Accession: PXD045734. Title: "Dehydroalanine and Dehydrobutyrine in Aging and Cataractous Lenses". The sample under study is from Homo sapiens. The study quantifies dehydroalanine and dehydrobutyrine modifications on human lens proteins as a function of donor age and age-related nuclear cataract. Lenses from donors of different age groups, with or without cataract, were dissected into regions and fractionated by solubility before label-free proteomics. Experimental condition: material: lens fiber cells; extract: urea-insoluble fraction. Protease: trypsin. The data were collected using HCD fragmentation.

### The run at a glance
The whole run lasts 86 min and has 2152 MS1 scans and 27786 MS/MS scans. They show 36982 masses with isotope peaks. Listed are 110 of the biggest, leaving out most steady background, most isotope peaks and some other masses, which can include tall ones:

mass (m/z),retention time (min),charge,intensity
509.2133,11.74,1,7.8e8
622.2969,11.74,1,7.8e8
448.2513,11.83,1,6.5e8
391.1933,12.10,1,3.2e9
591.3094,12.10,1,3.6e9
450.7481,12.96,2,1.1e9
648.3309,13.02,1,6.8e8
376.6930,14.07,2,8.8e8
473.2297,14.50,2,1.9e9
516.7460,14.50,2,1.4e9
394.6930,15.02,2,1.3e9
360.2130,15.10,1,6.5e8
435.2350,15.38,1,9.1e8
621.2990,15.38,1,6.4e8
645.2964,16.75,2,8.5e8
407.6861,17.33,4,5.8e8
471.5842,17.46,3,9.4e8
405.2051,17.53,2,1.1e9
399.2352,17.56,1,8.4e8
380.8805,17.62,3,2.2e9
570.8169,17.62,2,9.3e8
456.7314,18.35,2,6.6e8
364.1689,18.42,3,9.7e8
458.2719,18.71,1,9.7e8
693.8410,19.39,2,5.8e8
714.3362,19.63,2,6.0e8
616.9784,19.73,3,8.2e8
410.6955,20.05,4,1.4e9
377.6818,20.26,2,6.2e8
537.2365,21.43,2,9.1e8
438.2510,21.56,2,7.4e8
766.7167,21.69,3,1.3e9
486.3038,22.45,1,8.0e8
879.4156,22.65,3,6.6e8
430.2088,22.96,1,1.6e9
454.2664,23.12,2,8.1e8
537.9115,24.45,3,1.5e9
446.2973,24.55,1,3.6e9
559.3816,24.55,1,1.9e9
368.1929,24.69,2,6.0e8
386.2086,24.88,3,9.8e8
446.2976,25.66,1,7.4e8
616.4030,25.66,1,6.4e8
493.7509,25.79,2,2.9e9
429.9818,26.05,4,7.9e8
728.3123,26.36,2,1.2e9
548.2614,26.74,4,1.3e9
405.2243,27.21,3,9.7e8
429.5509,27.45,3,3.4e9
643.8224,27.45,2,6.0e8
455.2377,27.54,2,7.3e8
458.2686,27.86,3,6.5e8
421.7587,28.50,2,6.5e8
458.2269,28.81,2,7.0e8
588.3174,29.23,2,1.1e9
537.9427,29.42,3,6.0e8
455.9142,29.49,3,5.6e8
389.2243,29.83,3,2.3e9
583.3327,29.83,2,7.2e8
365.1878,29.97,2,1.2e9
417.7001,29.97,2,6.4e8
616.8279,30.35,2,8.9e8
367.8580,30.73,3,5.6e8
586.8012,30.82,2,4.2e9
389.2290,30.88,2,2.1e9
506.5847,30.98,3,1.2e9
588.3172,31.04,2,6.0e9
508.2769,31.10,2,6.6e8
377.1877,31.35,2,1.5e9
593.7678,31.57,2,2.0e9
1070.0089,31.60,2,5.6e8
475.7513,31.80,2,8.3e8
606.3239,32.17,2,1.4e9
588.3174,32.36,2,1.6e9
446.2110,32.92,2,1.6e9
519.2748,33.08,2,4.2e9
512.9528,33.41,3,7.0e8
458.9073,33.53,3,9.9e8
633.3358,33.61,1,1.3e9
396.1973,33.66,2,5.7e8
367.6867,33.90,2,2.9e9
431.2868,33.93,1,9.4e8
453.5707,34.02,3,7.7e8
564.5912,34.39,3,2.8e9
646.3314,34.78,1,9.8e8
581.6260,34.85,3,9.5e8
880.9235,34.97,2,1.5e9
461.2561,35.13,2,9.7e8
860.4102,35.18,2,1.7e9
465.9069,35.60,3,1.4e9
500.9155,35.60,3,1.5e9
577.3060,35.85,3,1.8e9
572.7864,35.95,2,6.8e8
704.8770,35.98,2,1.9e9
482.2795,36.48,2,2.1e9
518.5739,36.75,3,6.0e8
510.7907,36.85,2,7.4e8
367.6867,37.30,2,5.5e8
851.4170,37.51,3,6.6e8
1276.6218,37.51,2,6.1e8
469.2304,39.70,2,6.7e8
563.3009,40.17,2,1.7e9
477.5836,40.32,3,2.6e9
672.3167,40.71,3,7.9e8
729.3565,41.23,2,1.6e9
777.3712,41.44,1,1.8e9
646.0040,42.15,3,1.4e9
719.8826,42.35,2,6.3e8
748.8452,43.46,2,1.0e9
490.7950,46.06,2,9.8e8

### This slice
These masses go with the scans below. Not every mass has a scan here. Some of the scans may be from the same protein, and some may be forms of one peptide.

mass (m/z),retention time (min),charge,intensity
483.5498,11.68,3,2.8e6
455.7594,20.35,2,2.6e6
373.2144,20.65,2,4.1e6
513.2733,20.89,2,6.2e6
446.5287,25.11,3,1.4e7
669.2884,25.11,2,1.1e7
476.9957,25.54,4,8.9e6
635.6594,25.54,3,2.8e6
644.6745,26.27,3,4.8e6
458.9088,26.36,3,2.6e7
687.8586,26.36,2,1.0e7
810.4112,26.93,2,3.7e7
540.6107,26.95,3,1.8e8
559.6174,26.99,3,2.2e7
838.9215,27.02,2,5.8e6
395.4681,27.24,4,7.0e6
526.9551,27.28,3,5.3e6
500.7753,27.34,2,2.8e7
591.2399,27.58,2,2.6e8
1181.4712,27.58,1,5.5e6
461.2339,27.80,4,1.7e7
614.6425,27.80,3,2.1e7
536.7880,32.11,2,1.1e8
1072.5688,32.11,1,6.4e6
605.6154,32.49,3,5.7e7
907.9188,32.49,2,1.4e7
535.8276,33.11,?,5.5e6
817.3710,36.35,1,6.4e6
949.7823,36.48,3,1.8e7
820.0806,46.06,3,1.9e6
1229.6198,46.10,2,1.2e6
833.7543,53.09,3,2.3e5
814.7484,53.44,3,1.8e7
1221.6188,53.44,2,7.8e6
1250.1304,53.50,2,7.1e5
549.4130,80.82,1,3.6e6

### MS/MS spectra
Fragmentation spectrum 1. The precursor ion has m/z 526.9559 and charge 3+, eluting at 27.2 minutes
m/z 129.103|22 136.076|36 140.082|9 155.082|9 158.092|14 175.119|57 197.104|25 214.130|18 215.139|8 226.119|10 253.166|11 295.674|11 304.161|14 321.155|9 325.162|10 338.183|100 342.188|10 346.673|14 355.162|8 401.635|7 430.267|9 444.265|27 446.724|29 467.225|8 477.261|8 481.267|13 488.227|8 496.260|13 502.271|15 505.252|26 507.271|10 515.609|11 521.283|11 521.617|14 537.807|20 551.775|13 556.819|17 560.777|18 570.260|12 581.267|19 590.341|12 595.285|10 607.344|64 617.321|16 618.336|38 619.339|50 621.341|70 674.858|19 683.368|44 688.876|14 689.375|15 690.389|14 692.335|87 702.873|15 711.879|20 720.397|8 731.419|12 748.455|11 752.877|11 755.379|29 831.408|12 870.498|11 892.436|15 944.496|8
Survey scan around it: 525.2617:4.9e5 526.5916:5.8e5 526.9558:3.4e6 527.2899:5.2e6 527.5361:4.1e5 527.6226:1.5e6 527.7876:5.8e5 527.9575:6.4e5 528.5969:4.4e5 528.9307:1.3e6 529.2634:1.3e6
Matched peaks:
* 175.119 = y1 +R
* 338.183 = y2 +Y
* 467.225 = y3 +E
* 595.285 = y4 +Q
* 692.335 = y5 +P
* 346.673 = y5(2+)
* 481.267 = y7(2+) +LR
* 537.807 = y8(2+) +L
* 619.339 = y9(2+) +Y
* 683.368 = y10(2+) +Q
* 214.130 = b2 +GR
* 342.188 = b3 +Q
* 505.252 = b4 +Y
* 618.336 = b5 +L
* 731.419 = b6 +L
* 444.265 = b7(2+) +R
* 556.819 = b9(2+) +PQ
* 621.341 = b10(2+) +E
* 702.873 = b11(2+) +Y
* 158.092 = y1-NH3
* 321.155 = y2-NH3
* 831.408 = y6-NH3
* 944.496 = y7-NH3
* 674.858 = y10-NH3(2+)
* 197.104 = b2-NH3
* 325.162 = b3-NH3
* 488.227 = b4-NH3
* 870.498 = b7-NH3
* 590.341 = a5
* 521.283 = parent-NH3(3+)
* 226.119 = int PQ
* 355.162 = int PQE
* 136.076 = imm. Y
* 521.617 = parent-NH3(3+) iso1
Assignment: GRQYLLRPQEYR
Confidence in the match: almost certain
Source protein: Gamma-crystallin C (CRYGC, P07315)

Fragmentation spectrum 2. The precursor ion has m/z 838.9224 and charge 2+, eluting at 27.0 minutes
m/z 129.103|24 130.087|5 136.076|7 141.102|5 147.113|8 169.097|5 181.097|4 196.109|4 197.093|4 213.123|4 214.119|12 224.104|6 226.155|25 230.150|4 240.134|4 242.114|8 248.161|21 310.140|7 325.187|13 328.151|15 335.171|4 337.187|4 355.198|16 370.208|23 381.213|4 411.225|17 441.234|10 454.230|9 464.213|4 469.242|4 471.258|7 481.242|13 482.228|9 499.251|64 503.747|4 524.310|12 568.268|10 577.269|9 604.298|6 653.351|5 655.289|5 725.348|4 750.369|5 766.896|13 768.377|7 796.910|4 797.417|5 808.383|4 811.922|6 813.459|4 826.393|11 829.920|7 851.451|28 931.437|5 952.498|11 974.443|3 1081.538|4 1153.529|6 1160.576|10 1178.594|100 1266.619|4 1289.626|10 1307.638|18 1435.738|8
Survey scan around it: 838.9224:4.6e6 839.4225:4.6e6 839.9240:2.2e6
Matched peaks:
* 147.113 = y1 +K
* 248.161 = y2 +T
* 411.225 = y3 +Y
* 524.310 = y4 +L
* 653.351 = y5 +E
* 851.451 = y7 +PT
* 952.498 = y8 +T
* 1081.538 = y9 +E
* 1178.594 = y10 +P
* 1307.638 = y11 +E
* 1435.738 = y12 +K
* 766.896 = y13(2+) +P
* 242.114 = b2 +[+57.0215]-SP
* 370.208 = b3 +K
* 499.251 = b4 +E
* 725.348 = b6 +PE
* 826.393 = b7 +T
* 1153.529 = b10 +PTE
* 577.269 = b10(2+)
* 1266.619 = b11 +L
* 129.103 = y1-H2O
* 130.087 = y1-NH3
* 230.150 = y2-H2O
* 1160.576 = y10-H2O
* 1289.626 = y11-H2O
* 224.104 = b2-H2O
* 481.242 = b4-H2O
* 482.228 = b4-NH3
* 808.383 = b7-H2O
* 503.747 = b9-H2O(2+)
* 568.268 = b10-H2O(2+)
* 214.119 = a2
* 471.258 = a4
* 829.920 = parent-H2O(2+)
* 226.155 = int PK
* 310.140 = int PET-H2O
* 328.151 = int PET
* 337.187 = int PKE-H2O
* 355.198 = int PKE
* 441.234 = int PTEL
* 604.298 = int PTELY
* 655.289 = int PETPTE
* 136.076 = imm. Y
Assignment: [+57.0215]-SPKEPETPTELYTK
Confidence in the match: highly likely
Source protein: Filensin (BFSP1, Q12934)

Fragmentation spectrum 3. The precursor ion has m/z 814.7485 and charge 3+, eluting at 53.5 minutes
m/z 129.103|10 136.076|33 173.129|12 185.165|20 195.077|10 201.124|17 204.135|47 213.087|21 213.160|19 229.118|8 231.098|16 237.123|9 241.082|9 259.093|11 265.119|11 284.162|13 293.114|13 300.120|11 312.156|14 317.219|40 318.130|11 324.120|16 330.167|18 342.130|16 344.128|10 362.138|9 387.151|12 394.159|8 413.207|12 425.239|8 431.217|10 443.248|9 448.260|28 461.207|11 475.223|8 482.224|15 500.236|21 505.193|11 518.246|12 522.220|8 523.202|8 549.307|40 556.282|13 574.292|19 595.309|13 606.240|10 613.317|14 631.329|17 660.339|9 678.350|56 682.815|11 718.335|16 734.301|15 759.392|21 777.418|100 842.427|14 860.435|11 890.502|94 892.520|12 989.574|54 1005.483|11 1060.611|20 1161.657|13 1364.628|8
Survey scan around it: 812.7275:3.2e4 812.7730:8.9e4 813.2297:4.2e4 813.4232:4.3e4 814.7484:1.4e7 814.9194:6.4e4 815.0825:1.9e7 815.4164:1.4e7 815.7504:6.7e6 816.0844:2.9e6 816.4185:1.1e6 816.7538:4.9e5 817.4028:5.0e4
Matched peaks:
* 204.135 = y2 +GK
* 317.219 = y3 +I
* 448.260 = y4 +M
* 549.307 = y5 +T
* 678.350 = y6 +E
* 777.418 = y7 +V
* 890.502 = y8 +I
* 989.574 = y9 +V
* 1060.611 = y10 +A
* 1161.657 = y11 +T
* 842.427 = y15(2+)
* 201.124 = b2 +IS
* 431.217 = b4 +TE
* 518.246 = b5 +S
* 631.329 = b6 +I
* 759.392 = b7 +Q
* 860.435 = b8 +T
* 129.103 = y1-H2O
* 660.339 = y6-H2O
* 284.162 = b3-H2O
* 413.207 = b4-H2O
* 500.236 = b5-H2O
* 613.317 = b6-H2O
* 1005.483 = b9-H2O
* 1364.628 = b12-H2O
* 173.129 = a2
* 185.165 = int VI-CO
* 213.087 = int TE-H2O
* 213.160 = int VI
* 229.118 = int VE
* 231.098 = int TE
* 237.123 = int TY-CO
* 241.082 = int EE-H2O
* 259.093 = int EE
* 265.119 = int TY
* 293.114 = int YE
* 300.120 = int STE-H2O
* 312.156 = int ESI-H2O
* 318.130 = int STE
* 330.167 = int ESI
* 344.128 = int ETM-H2O
* 362.138 = int ETM
* 394.159 = int TYE
* 443.248 = int IVET
* 461.207 = int VETM
* 475.223 = int ETMI
* 522.220 = int QTYE
* 523.202 = int TYEE
* 136.076 = imm. Y
Assignment: ISTESIQTYEETAVIVETMIGK
Confidence in the match: almost certain
Source protein: Filensin (BFSP1, Q12934)

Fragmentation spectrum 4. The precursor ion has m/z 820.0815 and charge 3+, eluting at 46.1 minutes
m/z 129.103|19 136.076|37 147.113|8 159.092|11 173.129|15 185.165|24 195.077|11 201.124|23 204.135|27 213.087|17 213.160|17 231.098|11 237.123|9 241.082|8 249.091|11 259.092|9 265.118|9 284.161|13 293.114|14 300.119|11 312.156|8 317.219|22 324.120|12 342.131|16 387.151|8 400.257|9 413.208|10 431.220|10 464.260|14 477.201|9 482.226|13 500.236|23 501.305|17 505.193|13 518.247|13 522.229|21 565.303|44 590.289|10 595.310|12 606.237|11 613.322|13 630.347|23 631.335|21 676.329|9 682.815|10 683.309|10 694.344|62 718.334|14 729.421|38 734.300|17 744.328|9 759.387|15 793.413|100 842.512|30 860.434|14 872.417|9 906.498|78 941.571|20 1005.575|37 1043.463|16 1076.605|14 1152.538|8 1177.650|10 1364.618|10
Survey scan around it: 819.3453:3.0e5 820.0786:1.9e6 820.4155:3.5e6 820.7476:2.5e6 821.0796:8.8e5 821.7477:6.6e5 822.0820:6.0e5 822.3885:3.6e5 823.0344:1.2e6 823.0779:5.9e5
Compared with scan 3, this peptide measures about 16.00 Da heavier. The peaks in common include that scan's b2, b4, b5, b6, b7, b8, y2 and y3. Moved by the same mass: that scan's y4 to 464.260, y5 to 565.303, y6 to 694.344, y7 to 793.413, y8 to 906.498.
Matched peaks:
* 147.113 = y1 +K
* 204.135 = y2 +G
* 317.219 = y3 +I
* 464.260 = y4 +M[+15.9949]
* 565.303 = y5 +T
* 694.344 = y6 +E
* 793.413 = y7 +V
* 906.498 = y8 +I
* 1005.575 = y9 +V
* 1076.605 = y10 +A
* 1177.650 = y11 +T
* 201.124 = b2 +IS
* 431.220 = b4 +TE
* 518.247 = b5 +S
* 631.335 = b6 +I
* 759.387 = b7 +Q
* 860.434 = b8 +T
* 1152.538 = b10 +YE
* 129.103 = y1-H2O
* 400.257 = y4-CH4SO
* 501.305 = y5-CH4SO
* 630.347 = y6-CH4SO
* 676.329 = y6-H2O
* 941.571 = y9-CH4SO
* 284.161 = b3-H2O
* 413.208 = b4-H2O
* 500.236 = b5-H2O
* 613.322 = b6-H2O
* 1364.618 = b12-H2O
* 173.129 = a2
* 185.165 = int VI-CO
* 213.087 = int TE-H2O
* 213.160 = int VI
* 231.098 = int TE
* 237.123 = int TY-CO
* 241.082 = int EE-H2O
* 249.091 = int TM[+15.9949]
* 259.092 = int EE
* 265.118 = int TY
* 293.114 = int YE
* 477.201 = int VETM[+15.9949]
* 136.076 = imm. Y
Assignment: ISTESIQTYEETAVIVETM[+15.9949]IGK
Confidence in the match: almost certain
Source protein: Filensin (BFSP1, Q12934)

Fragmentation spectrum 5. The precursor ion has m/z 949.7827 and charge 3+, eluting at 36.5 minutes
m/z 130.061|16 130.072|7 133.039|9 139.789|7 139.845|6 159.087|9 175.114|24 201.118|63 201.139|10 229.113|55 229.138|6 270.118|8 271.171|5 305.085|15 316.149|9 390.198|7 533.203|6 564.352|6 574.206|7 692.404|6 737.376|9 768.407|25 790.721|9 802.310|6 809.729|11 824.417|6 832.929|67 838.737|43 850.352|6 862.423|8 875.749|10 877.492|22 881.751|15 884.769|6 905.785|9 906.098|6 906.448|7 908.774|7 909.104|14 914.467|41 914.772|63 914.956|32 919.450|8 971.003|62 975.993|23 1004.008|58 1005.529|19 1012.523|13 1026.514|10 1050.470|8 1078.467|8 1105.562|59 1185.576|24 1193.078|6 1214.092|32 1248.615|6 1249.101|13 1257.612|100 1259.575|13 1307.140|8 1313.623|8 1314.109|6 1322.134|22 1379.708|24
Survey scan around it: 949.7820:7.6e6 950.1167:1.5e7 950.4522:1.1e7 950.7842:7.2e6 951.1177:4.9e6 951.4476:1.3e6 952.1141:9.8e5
Matched peaks: no assignments
Assignment: not identified

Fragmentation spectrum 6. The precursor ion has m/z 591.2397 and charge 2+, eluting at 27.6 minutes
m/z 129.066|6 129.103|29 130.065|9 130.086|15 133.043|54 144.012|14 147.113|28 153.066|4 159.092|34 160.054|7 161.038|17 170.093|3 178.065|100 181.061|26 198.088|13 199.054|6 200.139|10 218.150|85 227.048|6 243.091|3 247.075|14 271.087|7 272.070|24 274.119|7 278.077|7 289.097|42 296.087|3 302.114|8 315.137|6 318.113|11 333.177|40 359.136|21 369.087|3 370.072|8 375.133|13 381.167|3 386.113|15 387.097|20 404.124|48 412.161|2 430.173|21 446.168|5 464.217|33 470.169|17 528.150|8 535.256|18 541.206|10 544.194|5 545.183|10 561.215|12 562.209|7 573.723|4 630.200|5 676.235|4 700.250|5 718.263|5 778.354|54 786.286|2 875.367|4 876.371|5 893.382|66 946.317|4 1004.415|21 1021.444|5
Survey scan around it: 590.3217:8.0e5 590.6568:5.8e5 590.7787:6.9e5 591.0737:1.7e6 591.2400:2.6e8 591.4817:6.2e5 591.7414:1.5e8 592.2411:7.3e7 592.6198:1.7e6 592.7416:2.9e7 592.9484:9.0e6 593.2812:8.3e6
Matched peaks:
* 147.113 = y1 +K
* 218.150 = y2 +A
* 333.177 = y3 +D
* 464.217 = y4 +M
* 535.256 = y5 +A
* 778.354 = y7 +WG
* 893.382 = y8 +D
* 1021.444 = y9 +Q
* 289.097 = b2 +C[+57.0215]Q
* 404.124 = b3 +D
* 718.263 = b6 +WGA
* 129.103 = y1-H2O
* 130.086 = y1-NH3
* 200.139 = y2-H2O
* 381.167 = y7-NH3(2+)
* 875.367 = y8-H2O
* 1004.415 = y9-NH3
* 271.087 = b2-H2O
* 272.070 = b2-NH3
* 386.113 = b3-H2O
* 387.097 = b3-NH3
* 630.200 = b5-NH3
* 700.250 = b6-H2O
* 946.317 = b8-H2O
* 133.043 = a1
* 129.066 = int GA
* 247.075 = int MD
* 274.119 = int DW-CO
* 302.114 = int DW
* 318.113 = int AMD
* 359.136 = int DWG
* 375.133 = int GAMD
* 430.173 = int QDW
* 159.092 = imm. W
Assignment: C[+57.0215]QDWGAMDAK
Confidence in the match: almost certain
Source protein: Gamma-crystallin C (CRYGC, P07315)

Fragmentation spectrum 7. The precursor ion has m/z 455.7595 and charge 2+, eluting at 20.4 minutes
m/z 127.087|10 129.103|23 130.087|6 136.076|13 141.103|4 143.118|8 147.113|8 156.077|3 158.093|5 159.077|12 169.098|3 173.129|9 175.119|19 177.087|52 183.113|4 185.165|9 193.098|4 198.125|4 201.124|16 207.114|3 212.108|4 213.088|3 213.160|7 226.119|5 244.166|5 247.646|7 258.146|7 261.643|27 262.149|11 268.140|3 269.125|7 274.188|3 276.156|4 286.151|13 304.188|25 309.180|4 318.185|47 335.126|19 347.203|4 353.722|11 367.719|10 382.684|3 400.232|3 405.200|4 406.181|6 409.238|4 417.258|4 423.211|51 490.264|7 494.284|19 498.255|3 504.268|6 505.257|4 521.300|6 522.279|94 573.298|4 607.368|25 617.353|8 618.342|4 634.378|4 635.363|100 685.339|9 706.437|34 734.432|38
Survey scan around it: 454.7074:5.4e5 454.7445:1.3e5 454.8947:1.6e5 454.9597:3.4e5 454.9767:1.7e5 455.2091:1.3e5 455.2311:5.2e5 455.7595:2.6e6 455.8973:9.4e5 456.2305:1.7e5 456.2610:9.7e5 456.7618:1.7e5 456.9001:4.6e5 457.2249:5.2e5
Matched peaks:
* 177.087 = y2 +TG
* 276.156 = y3 +V
* 286.151 = b2 +ER
* 423.211 = b3 +H
* 522.279 = b4 +V
* 261.643 = b4(2+)
* 635.363 = b5 +L
* 318.185 = b5(2+)
* 734.432 = b6 +V
* 367.719 = b6(2+)
* 159.077 = y2-H2O
* 258.146 = y3-H2O
* 268.140 = b2-H2O
* 269.125 = b2-NH3
* 405.200 = b3-H2O
* 406.181 = b3-NH3
* 504.268 = b4-H2O
* 505.257 = b4-NH3
* 617.353 = b5-H2O
* 618.342 = b5-NH3
* 309.180 = b5-H2O(2+)
* 409.238 = b7-H2O(2+)
* 494.284 = a4
* 607.368 = a5
* 706.437 = a6
* 173.129 = int VT-CO
* 183.113 = int VT-H2O
* 185.165 = int VL-CO
* 201.124 = int VT
* 213.160 = int VL
Assignment: ERHVLVTG
Confidence in the match: almost certain
Source protein: Filensin (BFSP1, Q12934)

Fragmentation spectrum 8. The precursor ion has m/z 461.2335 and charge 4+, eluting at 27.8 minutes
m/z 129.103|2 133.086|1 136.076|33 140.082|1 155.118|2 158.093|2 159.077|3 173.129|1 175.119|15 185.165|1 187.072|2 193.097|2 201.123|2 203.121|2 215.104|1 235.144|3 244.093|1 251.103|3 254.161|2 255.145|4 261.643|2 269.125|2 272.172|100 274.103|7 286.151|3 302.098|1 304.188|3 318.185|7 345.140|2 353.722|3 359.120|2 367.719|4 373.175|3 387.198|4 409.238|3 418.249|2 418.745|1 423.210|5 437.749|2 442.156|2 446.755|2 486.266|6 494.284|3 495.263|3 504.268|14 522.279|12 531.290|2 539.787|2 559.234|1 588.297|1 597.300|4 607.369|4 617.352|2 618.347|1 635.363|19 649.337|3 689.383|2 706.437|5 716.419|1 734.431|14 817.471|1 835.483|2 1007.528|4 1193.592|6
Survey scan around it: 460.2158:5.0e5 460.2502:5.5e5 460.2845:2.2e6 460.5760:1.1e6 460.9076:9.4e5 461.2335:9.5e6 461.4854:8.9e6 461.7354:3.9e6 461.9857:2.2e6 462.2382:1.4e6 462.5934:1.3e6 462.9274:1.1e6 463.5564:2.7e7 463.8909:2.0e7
Against scan 7, the neutral mass is about 931.40 Da heavier. The peaks in common include scan 7's b2, b3, b4, b4(2+), b5, b5(2+), b6 and b6(2+).
Matched peaks:
* 175.119 = y1 +R
* 272.172 = y2 +P
* 387.198 = y3 +D
* 486.266 = y4 +V
* 649.337 = y5 +Y
* 286.151 = b2 +ER
* 423.210 = b3 +H
* 522.279 = b4 +V
* 261.643 = b4(2+)
* 635.363 = b5 +L
* 318.185 = b5(2+)
* 734.431 = b6 +V
* 367.719 = b6(2+)
* 835.483 = b7 +T
* 446.755 = b8(2+) +G
* 1007.528 = b9 +D
* 504.268 = b9(2+)
* 539.787 = b10(2+) +A
* 1193.592 = b11 +N[+0.9840]
* 597.300 = b11(2+)
* 158.093 = y1-NH3
* 254.161 = y2-H2O
* 255.145 = y2-NH3
* 269.125 = b2-NH3
* 617.352 = b5-H2O
* 716.419 = b6-H2O
* 817.471 = b7-H2O
* 409.238 = b7-H2O(2+)
* 437.749 = b8-H2O(2+)
* 495.263 = b9-H2O(2+)
* 588.297 = b11-H2O(2+)
* 494.284 = a4
* 607.369 = a5
* 706.437 = a6
* 159.077 = int TG
* 173.129 = int VT-CO
* 187.072 = int DA
* 201.123 = int VT
* 215.104 = int VD
* 244.093 = int GDA
* 274.103 = int TGD
* 302.098 = int DAN[+0.9840]
* 345.140 = int TGDA
* 359.120 = int GDAN[+0.9840]
* 373.175 = int VTGD
* 136.076 = imm. Y
Assignment: ERHVLVTGDAN[+0.9840]YVDPR
Confidence in the match: almost certain
Source protein: Filensin (BFSP1, Q12934)

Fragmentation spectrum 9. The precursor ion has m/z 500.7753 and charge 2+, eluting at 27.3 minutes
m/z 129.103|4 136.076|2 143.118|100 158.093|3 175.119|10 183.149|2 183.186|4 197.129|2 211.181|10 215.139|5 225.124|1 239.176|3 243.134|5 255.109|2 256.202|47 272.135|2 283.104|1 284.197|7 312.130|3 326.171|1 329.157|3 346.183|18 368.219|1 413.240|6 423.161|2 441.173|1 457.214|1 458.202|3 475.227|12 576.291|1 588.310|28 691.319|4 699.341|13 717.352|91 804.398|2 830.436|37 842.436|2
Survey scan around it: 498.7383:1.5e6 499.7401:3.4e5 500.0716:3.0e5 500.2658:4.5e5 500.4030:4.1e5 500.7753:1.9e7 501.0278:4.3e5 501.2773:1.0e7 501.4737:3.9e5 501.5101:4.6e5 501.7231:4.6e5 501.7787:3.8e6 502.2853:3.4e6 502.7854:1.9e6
Matched peaks:
* 175.119 = y1 +R
* 346.183 = y3 +GN
* 475.227 = y4 +E
* 588.310 = y5 +I
* 717.352 = y6 +E
* 830.436 = y7 +I
* 284.197 = b2 +[+57.0215]-II
* 413.240 = b3 +E
* 158.093 = y1-NH3
* 272.135 = y2-NH3
* 329.157 = y3-NH3
* 457.214 = y4-H2O
* 458.202 = y4-NH3
* 699.341 = y6-H2O
* 143.118 = a1
* 256.202 = a2
* 215.139 = int IE-CO
* 225.124 = int IE-H2O
* 243.134 = int IE
Assignment: [+57.0215]-IIEIEGNR
Confidence in the match: highly likely
Source protein: Filensin (BFSP1, Q12934)

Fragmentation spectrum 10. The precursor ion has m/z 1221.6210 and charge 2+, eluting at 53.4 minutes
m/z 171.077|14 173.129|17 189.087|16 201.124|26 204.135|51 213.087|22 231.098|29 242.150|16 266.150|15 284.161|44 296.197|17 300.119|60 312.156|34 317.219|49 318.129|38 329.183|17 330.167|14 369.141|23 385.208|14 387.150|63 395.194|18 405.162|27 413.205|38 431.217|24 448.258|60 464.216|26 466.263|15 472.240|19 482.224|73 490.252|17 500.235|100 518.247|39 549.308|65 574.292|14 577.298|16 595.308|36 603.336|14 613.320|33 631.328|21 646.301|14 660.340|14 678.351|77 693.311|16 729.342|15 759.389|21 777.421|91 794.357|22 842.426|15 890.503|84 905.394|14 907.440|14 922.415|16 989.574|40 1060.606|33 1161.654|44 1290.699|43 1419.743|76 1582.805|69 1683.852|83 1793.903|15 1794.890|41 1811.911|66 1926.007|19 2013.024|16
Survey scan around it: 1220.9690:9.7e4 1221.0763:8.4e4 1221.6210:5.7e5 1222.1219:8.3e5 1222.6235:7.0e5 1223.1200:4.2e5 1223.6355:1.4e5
Same neutral mass as scan 3, in a different charge state and at about the same time. The peaks in common include that scan's y5, y6, y7, y8, y9, y10, y11 and y15(2+).
Matched peaks:
* 204.135 = y2 +GK
* 317.219 = y3 +I
* 448.258 = y4 +M
* 549.308 = y5 +T
* 678.351 = y6 +E
* 777.421 = y7 +V
* 890.503 = y8 +I
* 989.574 = y9 +V
* 1060.606 = y10 +A
* 1161.654 = y11 +T
* 1290.699 = y12 +E
* 1419.743 = y13 +E
* 1582.805 = y14 +Y
* 1683.852 = y15 +T
* 842.426 = y15(2+)
* 1811.911 = y16 +Q
* 201.124 = b2 +IS
* 431.217 = b4 +TE
* 518.247 = b5 +S
* 631.328 = b6 +I
* 759.389 = b7 +Q
* 660.340 = y6-H2O
* 1793.903 = y16-H2O
* 1794.890 = y16-NH3
* 284.161 = b3-H2O
* 413.205 = b4-H2O
* 500.235 = b5-H2O
* 613.320 = b6-H2O
* 173.129 = a2
* 490.252 = a5
* 603.336 = a6
* 171.077 = int ST-H2O
* 189.087 = int ST
* 213.087 = int TE-H2O
* 231.098 = int TE
* 242.150 = int IQ
* 300.119 = int STE-H2O
* 312.156 = int ESI-H2O
* 318.129 = int STE
* 329.183 = int SIQ
* 330.167 = int ESI
* 405.162 = int STES
Assignment: ISTESIQTYEETAVIVETMIGK
Confidence in the match: almost certain
Source protein: Filensin (BFSP1, Q12934)

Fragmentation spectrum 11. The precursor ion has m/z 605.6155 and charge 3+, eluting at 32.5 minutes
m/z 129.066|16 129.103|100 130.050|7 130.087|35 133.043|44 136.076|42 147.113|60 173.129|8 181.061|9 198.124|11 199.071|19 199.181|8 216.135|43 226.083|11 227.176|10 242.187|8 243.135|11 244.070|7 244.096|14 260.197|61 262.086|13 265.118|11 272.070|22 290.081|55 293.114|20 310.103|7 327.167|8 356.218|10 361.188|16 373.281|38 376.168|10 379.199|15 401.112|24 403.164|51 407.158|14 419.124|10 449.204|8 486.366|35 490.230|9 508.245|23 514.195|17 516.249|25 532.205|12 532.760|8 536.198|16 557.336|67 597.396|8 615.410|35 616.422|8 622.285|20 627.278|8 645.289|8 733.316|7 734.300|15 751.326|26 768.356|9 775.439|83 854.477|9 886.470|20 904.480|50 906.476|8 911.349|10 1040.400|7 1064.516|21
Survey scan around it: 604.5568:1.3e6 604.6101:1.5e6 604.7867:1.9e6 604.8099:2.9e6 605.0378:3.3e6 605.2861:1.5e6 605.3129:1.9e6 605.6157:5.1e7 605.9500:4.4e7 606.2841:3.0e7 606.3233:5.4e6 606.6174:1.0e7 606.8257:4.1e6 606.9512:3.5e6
Matched peaks:
* 147.113 = y1 +K
* 260.197 = y2 +L
* 373.281 = y3 +L
* 486.366 = y4 +L
* 615.410 = y5 +Q[+0.9840]
* 775.439 = y6 +C[+57.0215]
* 904.480 = y7 +E
* 1064.516 = y8 +C[+57.0215]
* 532.760 = y8(2+)
* 216.135 = b2 +SK
* 379.199 = b3 +Y
* 508.245 = b4 +E
* 622.285 = b5 +N
* 751.326 = b6 +E
* 376.168 = b6(2+)
* 911.349 = b7 +C[+57.0215]
* 1040.400 = b8 +E
* 129.103 = y1-H2O
* 130.087 = y1-NH3
* 242.187 = y2-H2O
* 886.470 = y7-H2O
* 198.124 = b2-H2O
* 361.188 = b3-H2O
* 490.230 = b4-H2O
* 733.316 = b6-H2O
* 734.300 = b6-NH3
* 199.181 = int LL-CO
* 227.176 = int LL
* 243.135 = int Q[+0.9840]L
* 262.086 = int EC[+57.0215]-CO
* 265.118 = int YE-CO
* 272.070 = int EC[+57.0215]-H2O
* 290.081 = int EC[+57.0215]
* 293.114 = int YE
* 356.218 = int Q[+0.9840]LL
* 401.112 = int EC[+57.0215]E-H2O
* 403.164 = int C[+57.0215]Q[+0.9840]L
* 407.158 = int YEN
* 419.124 = int EC[+57.0215]E
* 516.249 = int C[+57.0215]Q[+0.9840]LL
* 532.205 = int EC[+57.0215]Q[+0.9840]L
* 536.198 = int YENE
* 133.043 = imm. C(cam)
* 136.076 = imm. Y
Assignment: SKYENEC[+57.0215]EC[+57.0215]Q[+0.9840]LLLK
Confidence in the match: almost certain
Source protein: Filensin (BFSP1, Q12934)

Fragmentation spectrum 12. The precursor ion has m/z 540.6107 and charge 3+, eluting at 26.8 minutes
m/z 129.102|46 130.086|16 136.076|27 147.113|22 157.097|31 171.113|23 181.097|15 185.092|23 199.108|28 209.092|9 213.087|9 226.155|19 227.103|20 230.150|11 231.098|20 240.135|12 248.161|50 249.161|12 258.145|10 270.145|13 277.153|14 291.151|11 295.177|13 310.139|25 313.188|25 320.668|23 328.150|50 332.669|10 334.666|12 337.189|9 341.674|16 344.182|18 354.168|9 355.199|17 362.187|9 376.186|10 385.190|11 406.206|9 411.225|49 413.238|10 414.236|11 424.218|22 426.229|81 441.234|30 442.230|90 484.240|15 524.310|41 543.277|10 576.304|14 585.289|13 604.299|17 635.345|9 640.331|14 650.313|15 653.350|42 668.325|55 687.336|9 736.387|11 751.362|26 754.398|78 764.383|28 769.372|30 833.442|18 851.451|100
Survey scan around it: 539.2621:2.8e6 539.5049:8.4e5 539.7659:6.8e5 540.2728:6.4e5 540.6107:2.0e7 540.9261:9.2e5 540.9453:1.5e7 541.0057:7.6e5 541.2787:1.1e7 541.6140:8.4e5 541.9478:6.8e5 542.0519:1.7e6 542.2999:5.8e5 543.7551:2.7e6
Relative to scan 2, the neutral mass is about 57.02 Da lighter. Recurring here: scan 2's y1, y2, y3, y4, y5 and y7. Shifted by that mass: scan 2's b2 to 185.092, b3 to 313.188, b4 to 442.230, b6 to 668.325, b7 to 769.372.
Matched peaks:
* 147.113 = y1 +K
* 248.161 = y2 +T
* 411.225 = y3 +Y
* 524.310 = y4 +L
* 653.350 = y5 +E
* 754.398 = y6 +T
* 851.451 = y7 +P
* 426.229 = y7(2+)
* 185.092 = b2 +SP
* 313.188 = b3 +K
* 157.097 = b3(2+)
* 442.230 = b4 +E
* 270.145 = b5(2+) +P
* 668.325 = b6 +E
* 334.666 = b6(2+)
* 769.372 = b7 +T
* 385.190 = b7(2+)
* 484.240 = b9(2+) +PT
* 129.102 = y1-H2O
* 130.086 = y1-NH3
* 230.150 = y2-H2O
* 635.345 = y5-H2O
* 736.387 = y6-H2O
* 833.442 = y7-H2O
* 295.177 = b3-H2O
* 424.218 = b4-H2O
* 650.313 = b6-H2O
* 751.362 = b7-H2O
* 376.186 = b7-H2O(2+)
* 414.236 = a4
* 640.331 = a6
* 171.113 = int TP-CO
* 181.097 = int TP-H2O
* 199.108 = int TP
* 209.092 = int EP-H2O
* 213.087 = int ET-H2O
* 226.155 = int PK
* 227.103 = int EP
* 231.098 = int ET
* 240.135 = int KE-H2O
* 249.161 = int LY-CO
* 258.145 = int KE
* 277.153 = int LY
* 310.139 = int PET-H2O
* 328.150 = int PET
* 337.189 = int PKE-H2O
* 344.182 = int TEL
* 355.199 = int PKE
* 441.234 = int PTEL
* 604.299 = int PTELY
* 136.076 = imm. Y
Assignment: SPKEPETPTELYTK
Confidence in the match: almost certain
Source protein: Filensin (BFSP1, Q12934)

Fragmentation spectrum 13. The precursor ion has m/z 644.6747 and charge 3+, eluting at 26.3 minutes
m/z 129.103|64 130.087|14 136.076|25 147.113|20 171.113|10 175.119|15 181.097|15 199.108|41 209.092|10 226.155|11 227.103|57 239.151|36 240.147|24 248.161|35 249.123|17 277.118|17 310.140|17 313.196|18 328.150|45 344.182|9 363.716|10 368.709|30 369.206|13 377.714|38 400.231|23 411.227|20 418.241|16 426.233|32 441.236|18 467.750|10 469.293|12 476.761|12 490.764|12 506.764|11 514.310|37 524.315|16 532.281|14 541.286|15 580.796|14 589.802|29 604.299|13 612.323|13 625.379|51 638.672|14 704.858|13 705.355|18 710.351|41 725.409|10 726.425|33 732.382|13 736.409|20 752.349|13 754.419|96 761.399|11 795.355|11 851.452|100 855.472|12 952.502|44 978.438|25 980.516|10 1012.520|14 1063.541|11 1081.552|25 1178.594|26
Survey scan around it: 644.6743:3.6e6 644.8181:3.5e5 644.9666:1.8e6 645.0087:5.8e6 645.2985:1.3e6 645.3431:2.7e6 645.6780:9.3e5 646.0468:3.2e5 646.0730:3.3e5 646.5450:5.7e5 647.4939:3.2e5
Against scan 2, the neutral mass is about 255.17 Da heavier. The peaks in common include that scan's y1, y2, y3, y4, y7 and y8. Shifted by that mass, divided by the ion's charge: scan 2's b3 to 625.379 (b5 here), b4 to 754.419 (b6 here), b6 to 980.516 (b8 here), b7 to 1081.552 (b9 here), b10(2+) to 704.858 (b12(2+) here).
Matched peaks:
* 147.113 = y1 +K
* 248.161 = y2 +T
* 411.227 = y3 +Y
* 524.315 = y4 +L
* 851.452 = y7 +PTE
* 952.502 = y8 +T
* 476.761 = y8(2+)
* 313.196 = b2 +[+57.0215]-VR
* 400.231 = b3 +S
* 625.379 = b5 +PK
* 754.419 = b6 +E
* 377.714 = b6(2+)
* 426.233 = b7(2+) +P
* 980.516 = b8 +E
* 490.764 = b8(2+)
* 1081.552 = b9 +T
* 541.286 = b9(2+)
* 704.858 = b12(2+) +PTE
* 761.399 = b13(2+) +L
* 130.087 = y1-NH3
* 467.750 = y8-H2O(2+)
* 736.409 = b6-H2O
* 368.709 = b6-H2O(2+)
* 369.206 = b6-NH3(2+)
* 1063.541 = b9-H2O
* 532.281 = b9-H2O(2+)
* 129.103 = a1
* 726.425 = a6
* 638.672 = parent-H2O(3+)
* 171.113 = int TP-CO
* 181.097 = int TP-H2O
* 199.108 = int TP
* 209.092 = int EP-H2O
* 226.155 = int PK
* 227.103 = int EP
* 310.140 = int PET-H2O
* 328.150 = int PET
* 344.182 = int TEL
* 441.236 = int PTEL
* 604.299 = int PTELY
* 136.076 = imm. Y
* 705.355 = b12(2+) iso1
Assignment: [+57.0215]-VRSPKEPETPTELYTK
Confidence in the match: more likely than not
Source protein: Filensin (BFSP1, Q12934), if the peptide is right

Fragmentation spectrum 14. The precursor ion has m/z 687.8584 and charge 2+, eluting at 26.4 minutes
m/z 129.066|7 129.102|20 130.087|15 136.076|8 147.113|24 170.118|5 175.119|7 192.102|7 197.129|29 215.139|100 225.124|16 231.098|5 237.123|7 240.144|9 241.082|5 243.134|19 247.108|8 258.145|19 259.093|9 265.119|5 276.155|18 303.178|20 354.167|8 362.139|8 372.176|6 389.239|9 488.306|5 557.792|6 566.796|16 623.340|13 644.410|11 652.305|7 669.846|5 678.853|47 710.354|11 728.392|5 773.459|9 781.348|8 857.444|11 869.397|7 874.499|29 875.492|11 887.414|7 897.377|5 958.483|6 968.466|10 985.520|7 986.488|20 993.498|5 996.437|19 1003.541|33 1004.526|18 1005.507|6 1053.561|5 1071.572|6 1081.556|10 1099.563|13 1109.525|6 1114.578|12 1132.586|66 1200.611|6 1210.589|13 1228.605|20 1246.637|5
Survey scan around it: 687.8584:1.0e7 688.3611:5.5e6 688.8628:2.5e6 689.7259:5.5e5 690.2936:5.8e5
Matched peaks:
* 147.113 = y1 +K
* 276.155 = y2 +E
* 389.239 = y3 +L
* 488.306 = y4 +V
* 644.410 = y5 +R
* 874.499 = y7 +TE
* 1003.541 = y8 +E
* 1132.586 = y9 +E
* 566.796 = y9(2+)
* 623.340 = y10(2+) +I
* 243.134 = b2 +EI
* 372.176 = b3 +E
* 887.414 = b7
* 986.488 = b8 +V
* 1099.563 = b9 +L
* 1228.605 = b10 +E
* 129.102 = y1-H2O
* 130.087 = y1-NH3
* 258.145 = y2-H2O
* 1114.578 = y9-H2O
* 557.792 = y9-H2O(2+)
* 225.124 = b2-H2O
* 354.167 = b3-H2O
* 869.397 = b7-H2O
* 968.466 = b8-H2O
* 1081.556 = b9-H2O
* 1210.589 = b10-H2O
* 215.139 = a2
* 958.483 = a8
* 1071.572 = a9
* 1200.611 = a10
* 678.853 = parent-H2O(2+)
* 231.098 = int ET
* 241.082 = int EE-H2O
* 259.093 = int EE
Assignment: EIEETERVLEK
Confidence in the match: almost certain
Source protein: Filensin (BFSP1, Q12934)

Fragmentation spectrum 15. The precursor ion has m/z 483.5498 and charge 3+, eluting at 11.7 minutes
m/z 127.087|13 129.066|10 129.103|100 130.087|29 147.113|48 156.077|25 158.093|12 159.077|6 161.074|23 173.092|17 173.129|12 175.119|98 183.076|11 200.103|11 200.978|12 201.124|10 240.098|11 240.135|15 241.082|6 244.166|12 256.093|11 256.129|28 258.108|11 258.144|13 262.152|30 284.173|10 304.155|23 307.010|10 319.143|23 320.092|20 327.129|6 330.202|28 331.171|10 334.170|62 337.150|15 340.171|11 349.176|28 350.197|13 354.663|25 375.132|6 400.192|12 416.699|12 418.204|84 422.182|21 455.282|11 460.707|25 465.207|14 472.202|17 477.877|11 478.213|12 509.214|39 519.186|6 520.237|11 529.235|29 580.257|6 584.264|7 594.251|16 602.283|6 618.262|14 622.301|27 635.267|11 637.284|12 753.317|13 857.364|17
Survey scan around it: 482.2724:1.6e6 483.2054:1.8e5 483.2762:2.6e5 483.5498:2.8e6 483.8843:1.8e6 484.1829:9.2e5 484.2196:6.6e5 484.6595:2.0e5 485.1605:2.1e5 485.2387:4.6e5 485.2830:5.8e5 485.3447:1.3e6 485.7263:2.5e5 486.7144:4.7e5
Matched peaks:
* 175.119 = y1 +R
* 262.152 = y2 +S
* 520.237 = y4 +EE
* 635.267 = y5 +D
* 460.707 = y7(2+) +ER
* 618.262 = y10(2+) +EGE
* 400.192 = b3 +[+57.0215]-REG
* 529.235 = b4 +E
* 465.207 = b7(2+) +ERD
* 594.251 = b9(2+) +EE
* 158.093 = y1-NH3
* 477.877 = parent-NH3(3+)
* 478.213 = parent-NH3(3+) iso1
Assignment: [+57.0215]-REGEERDEESR
Confidence in the match: highly likely
Source protein: Filensin (BFSP1, Q12934)

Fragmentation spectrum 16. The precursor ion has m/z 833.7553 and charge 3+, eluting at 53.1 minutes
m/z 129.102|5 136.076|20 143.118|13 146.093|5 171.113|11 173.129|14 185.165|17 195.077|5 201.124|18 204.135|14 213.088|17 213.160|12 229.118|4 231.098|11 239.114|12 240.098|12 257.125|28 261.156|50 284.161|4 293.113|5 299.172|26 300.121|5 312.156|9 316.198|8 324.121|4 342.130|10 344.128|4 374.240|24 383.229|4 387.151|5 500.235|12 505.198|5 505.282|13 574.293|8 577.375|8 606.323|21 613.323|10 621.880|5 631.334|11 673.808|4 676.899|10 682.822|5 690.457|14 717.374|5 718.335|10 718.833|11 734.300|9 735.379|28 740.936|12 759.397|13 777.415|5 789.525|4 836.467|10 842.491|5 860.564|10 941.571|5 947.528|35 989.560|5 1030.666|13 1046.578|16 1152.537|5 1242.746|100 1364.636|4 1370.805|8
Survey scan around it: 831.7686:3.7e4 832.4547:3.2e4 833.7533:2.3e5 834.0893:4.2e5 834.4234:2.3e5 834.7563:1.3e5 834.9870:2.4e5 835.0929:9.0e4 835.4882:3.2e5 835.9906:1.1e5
Matched peaks: no assignments
Assignment: no peptide assigned

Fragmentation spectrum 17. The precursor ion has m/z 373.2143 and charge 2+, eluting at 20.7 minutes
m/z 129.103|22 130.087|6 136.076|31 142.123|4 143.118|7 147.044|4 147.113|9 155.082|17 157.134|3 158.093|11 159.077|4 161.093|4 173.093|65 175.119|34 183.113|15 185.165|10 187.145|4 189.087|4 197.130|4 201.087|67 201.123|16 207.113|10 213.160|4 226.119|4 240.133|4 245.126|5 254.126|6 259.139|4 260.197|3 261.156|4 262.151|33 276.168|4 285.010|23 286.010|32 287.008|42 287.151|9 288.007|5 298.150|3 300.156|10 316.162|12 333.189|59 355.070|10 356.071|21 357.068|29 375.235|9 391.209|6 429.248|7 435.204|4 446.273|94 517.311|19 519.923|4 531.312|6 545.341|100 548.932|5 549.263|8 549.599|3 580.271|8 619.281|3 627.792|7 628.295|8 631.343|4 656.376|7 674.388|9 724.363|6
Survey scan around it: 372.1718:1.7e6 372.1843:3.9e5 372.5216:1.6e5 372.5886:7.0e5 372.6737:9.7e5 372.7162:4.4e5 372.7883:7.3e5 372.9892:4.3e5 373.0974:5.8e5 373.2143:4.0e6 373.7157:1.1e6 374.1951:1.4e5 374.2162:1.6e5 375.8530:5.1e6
Matched peaks:
* 175.119 = y1 +R
* 276.168 = y2 +T
* 333.189 = y3 +G
* 446.273 = y4 +L
* 545.341 = y5 +V
* 674.388 = y6 +E
* 201.087 = b2 +AE
* 300.156 = b3 +V
* 158.093 = y1-NH3
* 259.139 = y2-NH3
* 316.162 = y3-NH3
* 429.248 = y4-NH3
* 656.376 = y6-H2O
* 173.093 = a2
* 159.077 = int GT
* 185.165 = int VL-CO
* 213.160 = int VL
Assignment: AEVLGTR
Confidence in the match: almost certain
Source protein: Filensin (BFSP1, Q12934)

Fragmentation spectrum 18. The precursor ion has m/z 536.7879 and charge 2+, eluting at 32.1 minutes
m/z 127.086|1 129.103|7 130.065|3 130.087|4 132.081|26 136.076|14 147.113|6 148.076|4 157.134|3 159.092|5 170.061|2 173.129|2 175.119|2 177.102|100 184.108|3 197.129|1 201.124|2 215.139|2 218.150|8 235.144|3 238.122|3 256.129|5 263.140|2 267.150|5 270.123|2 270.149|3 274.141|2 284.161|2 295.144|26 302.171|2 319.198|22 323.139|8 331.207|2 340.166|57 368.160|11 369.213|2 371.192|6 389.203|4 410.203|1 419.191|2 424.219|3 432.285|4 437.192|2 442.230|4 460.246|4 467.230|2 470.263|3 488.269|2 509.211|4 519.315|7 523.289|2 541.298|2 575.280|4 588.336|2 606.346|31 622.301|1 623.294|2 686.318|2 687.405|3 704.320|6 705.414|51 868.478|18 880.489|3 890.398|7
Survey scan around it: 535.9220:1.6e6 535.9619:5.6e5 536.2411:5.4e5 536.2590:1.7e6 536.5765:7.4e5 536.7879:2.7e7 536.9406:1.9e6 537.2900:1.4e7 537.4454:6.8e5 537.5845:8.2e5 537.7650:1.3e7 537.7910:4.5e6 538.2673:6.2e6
Matched peaks:
* 147.113 = y1 +K
* 218.150 = y2 +A
* 319.198 = y3 +T
* 432.285 = y4 +I
* 519.315 = y5 +S
* 606.346 = y6 +S
* 705.414 = y7 +V
* 868.478 = y8 +Y
* 368.160 = b2 +[+57.0215]-FY
* 467.230 = b3 +V
* 129.103 = y1-H2O
* 130.087 = y1-NH3
* 201.124 = y2-NH3
* 302.171 = y3-NH3
* 588.336 = y6-H2O
* 687.405 = y7-H2O
* 177.102 = a1
* 340.166 = a2
* 197.129 = int IT-H2O
* 215.139 = int IT
* 235.144 = int YV-CO
* 256.129 = int VSS-H2O
* 263.140 = int YV
* 274.141 = int VSS
* 389.203 = int SSIT
* 136.076 = imm. Y
Assignment: [+57.0215]-FYVSSITAK
Confidence in the match: highly likely
Source protein: Filensin (BFSP1, Q12934)

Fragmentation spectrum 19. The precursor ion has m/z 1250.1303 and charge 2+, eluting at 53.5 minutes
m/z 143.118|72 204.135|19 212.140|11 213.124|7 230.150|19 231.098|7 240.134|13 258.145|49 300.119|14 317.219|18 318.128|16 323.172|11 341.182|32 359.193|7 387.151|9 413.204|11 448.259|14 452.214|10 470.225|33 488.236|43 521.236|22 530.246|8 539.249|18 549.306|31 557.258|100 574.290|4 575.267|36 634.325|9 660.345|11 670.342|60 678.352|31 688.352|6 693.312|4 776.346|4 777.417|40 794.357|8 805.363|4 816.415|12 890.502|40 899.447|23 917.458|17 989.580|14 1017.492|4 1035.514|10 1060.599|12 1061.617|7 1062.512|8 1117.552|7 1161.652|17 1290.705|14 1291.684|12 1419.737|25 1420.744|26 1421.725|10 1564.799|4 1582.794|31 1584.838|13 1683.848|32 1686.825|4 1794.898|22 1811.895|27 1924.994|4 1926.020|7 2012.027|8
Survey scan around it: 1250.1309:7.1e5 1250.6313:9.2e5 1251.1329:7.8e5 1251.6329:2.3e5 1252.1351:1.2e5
Compared with scan 10, this peptide measures about 57.02 Da heavier. Recurring here: that scan's y9, y10, y11, y12, y13, y14, y15 and y16. Shifted by that mass: that scan's b2 to 258.145, b4 to 488.236, b5 to 575.267, b6 to 688.352, b7 to 816.415.
Matched peaks:
* 204.135 = y2 +GK
* 317.219 = y3 +I
* 448.259 = y4 +M
* 549.306 = y5 +T
* 678.352 = y6 +E
* 777.417 = y7 +V
* 890.502 = y8 +I
* 989.580 = y9 +V
* 1060.599 = y10 +A
* 1161.652 = y11 +T
* 1290.705 = y12 +E
* 1419.737 = y13 +E
* 1582.794 = y14 +Y
* 1683.848 = y15 +T
* 1811.895 = y16 +Q
* 1924.994 = y17 +I
* 2012.027 = y18 +S
* 258.145 = b2 +[+57.0215]-IS
* 359.193 = b3 +T
* 488.236 = b4 +E
* 575.267 = b5 +S
* 688.352 = b6 +I
* 816.415 = b7 +Q
* 917.458 = b8 +T
* 660.345 = y6-H2O
* 1564.799 = y14-H2O
* 1794.898 = y16-NH3
* 240.134 = b2-H2O
* 341.182 = b3-H2O
* 470.225 = b4-H2O
* 557.258 = b5-H2O
* 670.342 = b6-H2O
* 899.447 = b8-H2O
* 1062.512 = b9-H2O
* 143.118 = a1
* 230.150 = a2
* 231.098 = int TE
* 300.119 = int STE-H2O
* 318.128 = int STE
* 1420.744 = y13 iso1
Assignment: [+57.0215]-ISTESIQTYEETAVIVETMIGK
Confidence in the match: more likely than not
Source protein: Filensin (BFSP1, Q12934), if the peptide is right

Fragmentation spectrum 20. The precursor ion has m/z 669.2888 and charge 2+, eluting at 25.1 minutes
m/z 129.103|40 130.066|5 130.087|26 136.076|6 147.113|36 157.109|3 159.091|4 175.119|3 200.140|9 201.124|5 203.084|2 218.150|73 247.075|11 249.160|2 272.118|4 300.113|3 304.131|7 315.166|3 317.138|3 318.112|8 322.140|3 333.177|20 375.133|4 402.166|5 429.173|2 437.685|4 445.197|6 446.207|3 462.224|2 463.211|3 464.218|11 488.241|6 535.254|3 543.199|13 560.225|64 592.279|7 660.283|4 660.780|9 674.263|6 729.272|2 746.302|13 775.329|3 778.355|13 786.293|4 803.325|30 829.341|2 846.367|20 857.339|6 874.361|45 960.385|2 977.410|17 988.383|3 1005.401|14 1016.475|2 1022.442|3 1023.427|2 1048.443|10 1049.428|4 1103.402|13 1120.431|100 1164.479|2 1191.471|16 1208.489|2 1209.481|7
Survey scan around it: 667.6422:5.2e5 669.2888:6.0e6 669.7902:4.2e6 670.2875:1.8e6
Compared with scan 6, this peptide measures about 156.10 Da heavier. The peaks in common include scan 6's y1, y2, y3, y4, y5 and y7. Shifted by that mass: that scan's b2 to 445.197 (b3 here), b3 to 560.225 (b4 here), b6 to 874.361 (b7 here).
Matched peaks:
* 147.113 = y1 +K
* 218.150 = y2 +A
* 333.177 = y3 +D
* 464.218 = y4 +M
* 535.254 = y5 +A
* 592.279 = y6 +G
* 778.355 = y7 +W
* 317.138 = b2 +RC[+57.0215]
* 445.197 = b3 +Q
* 560.225 = b4 +D
* 746.302 = b5 +W
* 803.325 = b6 +G
* 402.166 = b6(2+)
* 874.361 = b7 +A
* 437.685 = b7(2+)
* 1005.401 = b8 +M
* 1120.431 = b9 +D
* 1191.471 = b10 +A
* 129.103 = y1-H2O
* 130.087 = y1-NH3
* 200.140 = y2-H2O
* 201.124 = y2-NH3
* 315.166 = y3-H2O
* 446.207 = y4-H2O
* 300.113 = b2-NH3
* 543.199 = b4-NH3
* 729.272 = b5-NH3
* 786.293 = b6-NH3
* 857.339 = b7-NH3
* 429.173 = b7-NH3(2+)
* 988.383 = b8-NH3
* 1103.402 = b9-NH3
* 775.329 = a6
* 846.367 = a7
* 977.410 = a8
* 660.283 = parent-H2O(2+)
* 660.780 = parent-NH3(2+)
* 203.084 = int AM
* 247.075 = int MD
* 318.112 = int AMD
* 375.133 = int GAMD
* 159.091 = imm. W
Assignment: RC[+57.0215]QDWGAMDAK
Confidence in the match: almost certain
Source protein: Gamma-crystallin C (CRYGC, P07315)

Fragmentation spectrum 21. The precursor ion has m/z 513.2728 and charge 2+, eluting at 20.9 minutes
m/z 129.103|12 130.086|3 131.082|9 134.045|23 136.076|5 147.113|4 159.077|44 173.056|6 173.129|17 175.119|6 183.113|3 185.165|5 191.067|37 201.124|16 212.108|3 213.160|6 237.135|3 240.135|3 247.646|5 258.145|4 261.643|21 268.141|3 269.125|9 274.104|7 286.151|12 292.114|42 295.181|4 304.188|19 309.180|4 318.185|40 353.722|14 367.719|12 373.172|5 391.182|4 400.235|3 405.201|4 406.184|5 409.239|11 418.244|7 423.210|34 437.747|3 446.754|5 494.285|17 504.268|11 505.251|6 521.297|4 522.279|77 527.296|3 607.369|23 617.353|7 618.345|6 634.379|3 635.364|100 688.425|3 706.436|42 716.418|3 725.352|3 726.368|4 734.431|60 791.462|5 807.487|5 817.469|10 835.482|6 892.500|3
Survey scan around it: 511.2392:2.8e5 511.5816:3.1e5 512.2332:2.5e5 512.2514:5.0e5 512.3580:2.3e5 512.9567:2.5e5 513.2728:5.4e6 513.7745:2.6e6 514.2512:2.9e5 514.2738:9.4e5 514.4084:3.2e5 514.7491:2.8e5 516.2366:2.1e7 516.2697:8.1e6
Compared with scan 7, the neutral mass is about 115.03 Da heavier. Recurring here: scan 7's b2, b3, b4, b4(2+), b5, b5(2+), b6 and b6(2+). Shifted by that mass: that scan's y2 to 292.114 (y3 here), y3 to 391.182 (y4 here).
Matched peaks:
* 134.045 = y1 +D
* 191.067 = y2 +G
* 292.114 = y3 +T
* 391.182 = y4 +V
* 504.268 = y5 +L
* 286.151 = b2 +ER
* 423.210 = b3 +H
* 522.279 = b4 +V
* 261.643 = b4(2+)
* 635.364 = b5 +L
* 318.185 = b5(2+)
* 734.431 = b6 +V
* 367.719 = b6(2+)
* 835.482 = b7 +T
* 418.244 = b7(2+)
* 892.500 = b8 +G
* 446.754 = b8(2+)
* 173.056 = y2-H2O
* 274.104 = y3-H2O
* 373.172 = y4-H2O
* 268.141 = b2-H2O
* 269.125 = b2-NH3
* 405.201 = b3-H2O
* 406.184 = b3-NH3
* 505.251 = b4-NH3
* 617.353 = b5-H2O
* 309.180 = b5-H2O(2+)
* 716.418 = b6-H2O
* 817.469 = b7-H2O
* 409.239 = b7-H2O(2+)
* 437.747 = b8-H2O(2+)
* 494.285 = a4
* 607.369 = a5
* 706.436 = a6
* 807.487 = a7
* 131.082 = int TG-CO
* 159.077 = int TG
* 173.129 = int VT-CO
* 183.113 = int VT-H2O
* 185.165 = int VL-CO
* 201.124 = int VT
* 213.160 = int VL
* 237.135 = int HV
* 240.135 = int VTG-H2O
* 258.145 = int VTG
Assignment: ERHVLVTGD
Confidence in the match: almost certain
Source protein: Filensin (BFSP1, Q12934)

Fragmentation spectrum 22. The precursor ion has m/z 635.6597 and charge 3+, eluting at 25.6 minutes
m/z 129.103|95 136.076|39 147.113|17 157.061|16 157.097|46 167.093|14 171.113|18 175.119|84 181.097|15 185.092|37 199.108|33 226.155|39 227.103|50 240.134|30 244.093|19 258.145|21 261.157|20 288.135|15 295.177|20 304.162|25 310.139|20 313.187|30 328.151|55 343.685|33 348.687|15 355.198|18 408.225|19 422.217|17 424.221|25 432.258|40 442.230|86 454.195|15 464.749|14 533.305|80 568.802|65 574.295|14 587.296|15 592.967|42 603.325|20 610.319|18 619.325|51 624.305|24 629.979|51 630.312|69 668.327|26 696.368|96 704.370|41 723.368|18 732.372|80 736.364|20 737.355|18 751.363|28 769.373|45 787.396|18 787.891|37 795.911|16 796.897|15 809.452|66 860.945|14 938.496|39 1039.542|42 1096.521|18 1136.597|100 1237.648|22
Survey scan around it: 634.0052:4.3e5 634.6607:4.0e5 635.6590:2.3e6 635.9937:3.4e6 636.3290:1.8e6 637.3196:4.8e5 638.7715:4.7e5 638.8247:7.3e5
Compared with scan 12, the neutral mass is about 285.15 Da heavier. Recurring here: that scan's b2, b3, b3(2+), b4, b6 and b7. Shifted by that mass: scan 12's y1 to 432.258 (y3 here), y2 to 533.305 (y4 here), y3 to 696.368 (y5 here), y4 to 809.452 (y6 here), y5 to 938.496 (y7 here).
Matched peaks:
* 175.119 = y1 +R
* 304.162 = y2 +E
* 432.258 = y3 +K
* 533.305 = y4 +T
* 696.368 = y5 +Y
* 348.687 = y5(2+)
* 809.452 = y6 +L
* 938.496 = y7 +E
* 1039.542 = y8 +T
* 1136.597 = y9 +P
* 568.802 = y9(2+)
* 1237.648 = y10 +T
* 619.325 = y10(2+)
* 732.372 = y12(2+) +PE
* 796.897 = y13(2+) +E
* 860.945 = y14(2+) +K
* 574.295 = y14(3+)
* 185.092 = b2 +SP
* 313.187 = b3 +K
* 157.097 = b3(2+)
* 442.230 = b4 +E
* 668.327 = b6 +PE
* 769.373 = b7 +T
* 1096.521 = b10 +PTE
* 737.355 = b13(2+) +LYT
* 610.319 = y10-H2O(2+)
* 723.368 = y12-H2O(2+)
* 787.891 = y13-H2O(2+)
* 295.177 = b3-H2O
* 424.221 = b4-H2O
* 751.363 = b7-H2O
* 629.979 = parent-NH3(3+)
* 171.113 = int TP-CO
* 181.097 = int TP-H2O
* 199.108 = int TP
* 226.155 = int PK
* 227.103 = int EP
* 240.134 = int KE-H2O
* 258.145 = int KE
* 310.139 = int PET-H2O
* 328.151 = int PET
* 355.198 = int PKE
* 136.076 = imm. Y
* 630.312 = parent-NH3(3+) iso1
Assignment: SPKEPETPTELYTKER
Confidence in the match: almost certain
Source protein: Filensin (BFSP1, Q12934)

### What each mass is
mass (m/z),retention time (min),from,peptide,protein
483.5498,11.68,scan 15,[+57.0215]-REGEERDEESR,BFSP1
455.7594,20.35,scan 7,ERHVLVTG,BFSP1
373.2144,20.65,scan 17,AEVLGTR,BFSP1
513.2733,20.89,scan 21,ERHVLVTGD,BFSP1
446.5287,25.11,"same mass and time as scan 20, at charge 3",RC[+57.0215]QDWGAMDAK,CRYGC
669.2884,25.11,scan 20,RC[+57.0215]QDWGAMDAK,CRYGC
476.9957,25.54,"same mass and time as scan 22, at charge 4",SPKEPETPTELYTKER,BFSP1
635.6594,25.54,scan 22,SPKEPETPTELYTKER,BFSP1
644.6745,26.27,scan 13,[+57.0215]-VRSPKEPETPTELYTK (uncertain),"BFSP1, if the peptide is right"
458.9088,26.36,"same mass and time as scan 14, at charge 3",EIEETERVLEK,BFSP1
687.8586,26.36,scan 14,EIEETERVLEK,BFSP1
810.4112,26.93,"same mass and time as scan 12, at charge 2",SPKEPETPTELYTK,BFSP1
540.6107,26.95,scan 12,SPKEPETPTELYTK,BFSP1
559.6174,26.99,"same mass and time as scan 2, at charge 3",[+57.0215]-SPKEPETPTELYTK,BFSP1
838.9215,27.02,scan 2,[+57.0215]-SPKEPETPTELYTK,BFSP1
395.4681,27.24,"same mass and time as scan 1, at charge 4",GRQYLLRPQEYR,CRYGC
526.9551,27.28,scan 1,GRQYLLRPQEYR,CRYGC
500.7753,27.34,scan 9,[+57.0215]-IIEIEGNR,BFSP1
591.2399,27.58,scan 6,C[+57.0215]QDWGAMDAK,CRYGC
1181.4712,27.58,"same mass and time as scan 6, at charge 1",C[+57.0215]QDWGAMDAK,CRYGC
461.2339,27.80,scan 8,ERHVLVTGDAN[+0.9840]YVDPR,BFSP1
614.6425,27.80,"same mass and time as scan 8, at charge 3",ERHVLVTGDAN[+0.9840]YVDPR,BFSP1
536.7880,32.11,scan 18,[+57.0215]-FYVSSITAK,BFSP1
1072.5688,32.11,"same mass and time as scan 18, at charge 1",[+57.0215]-FYVSSITAK,BFSP1
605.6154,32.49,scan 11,SKYENEC[+57.0215]EC[+57.0215]Q[+0.9840]LLLK,BFSP1
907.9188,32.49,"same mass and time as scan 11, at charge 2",SKYENEC[+57.0215]EC[+57.0215]Q[+0.9840]LLLK,BFSP1
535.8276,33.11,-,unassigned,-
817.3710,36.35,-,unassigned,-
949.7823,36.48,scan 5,unassigned,-
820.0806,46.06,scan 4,ISTESIQTYEETAVIVETM[+15.9949]IGK,BFSP1
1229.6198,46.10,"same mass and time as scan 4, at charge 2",ISTESIQTYEETAVIVETM[+15.9949]IGK,BFSP1
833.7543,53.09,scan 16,unassigned,-
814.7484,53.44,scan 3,ISTESIQTYEETAVIVETMIGK,BFSP1
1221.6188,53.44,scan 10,ISTESIQTYEETAVIVETMIGK,BFSP1
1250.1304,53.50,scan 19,[+57.0215]-ISTESIQTYEETAVIVETMIGK (uncertain),"BFSP1, if the peptide is right"
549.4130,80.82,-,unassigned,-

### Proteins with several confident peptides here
- Scans 1, 6 and 20: 3 peptides of Gamma-crystallin C (CRYGC, P07315). These scans cover residues 141-163 of its 174 residues.
- Scans 2, 3, 4, 7, 8, 9, 10, 11, 12, 14, 15, 17, 18, 21 and 22: 12 peptides of Filensin (BFSP1, Q12934). These scans cover residues 125-138, 277-287, 312-319, 454-492, 560-570, 598-604 and 631-652 of its 665 residues. Scans 13 and 19 may belong here too.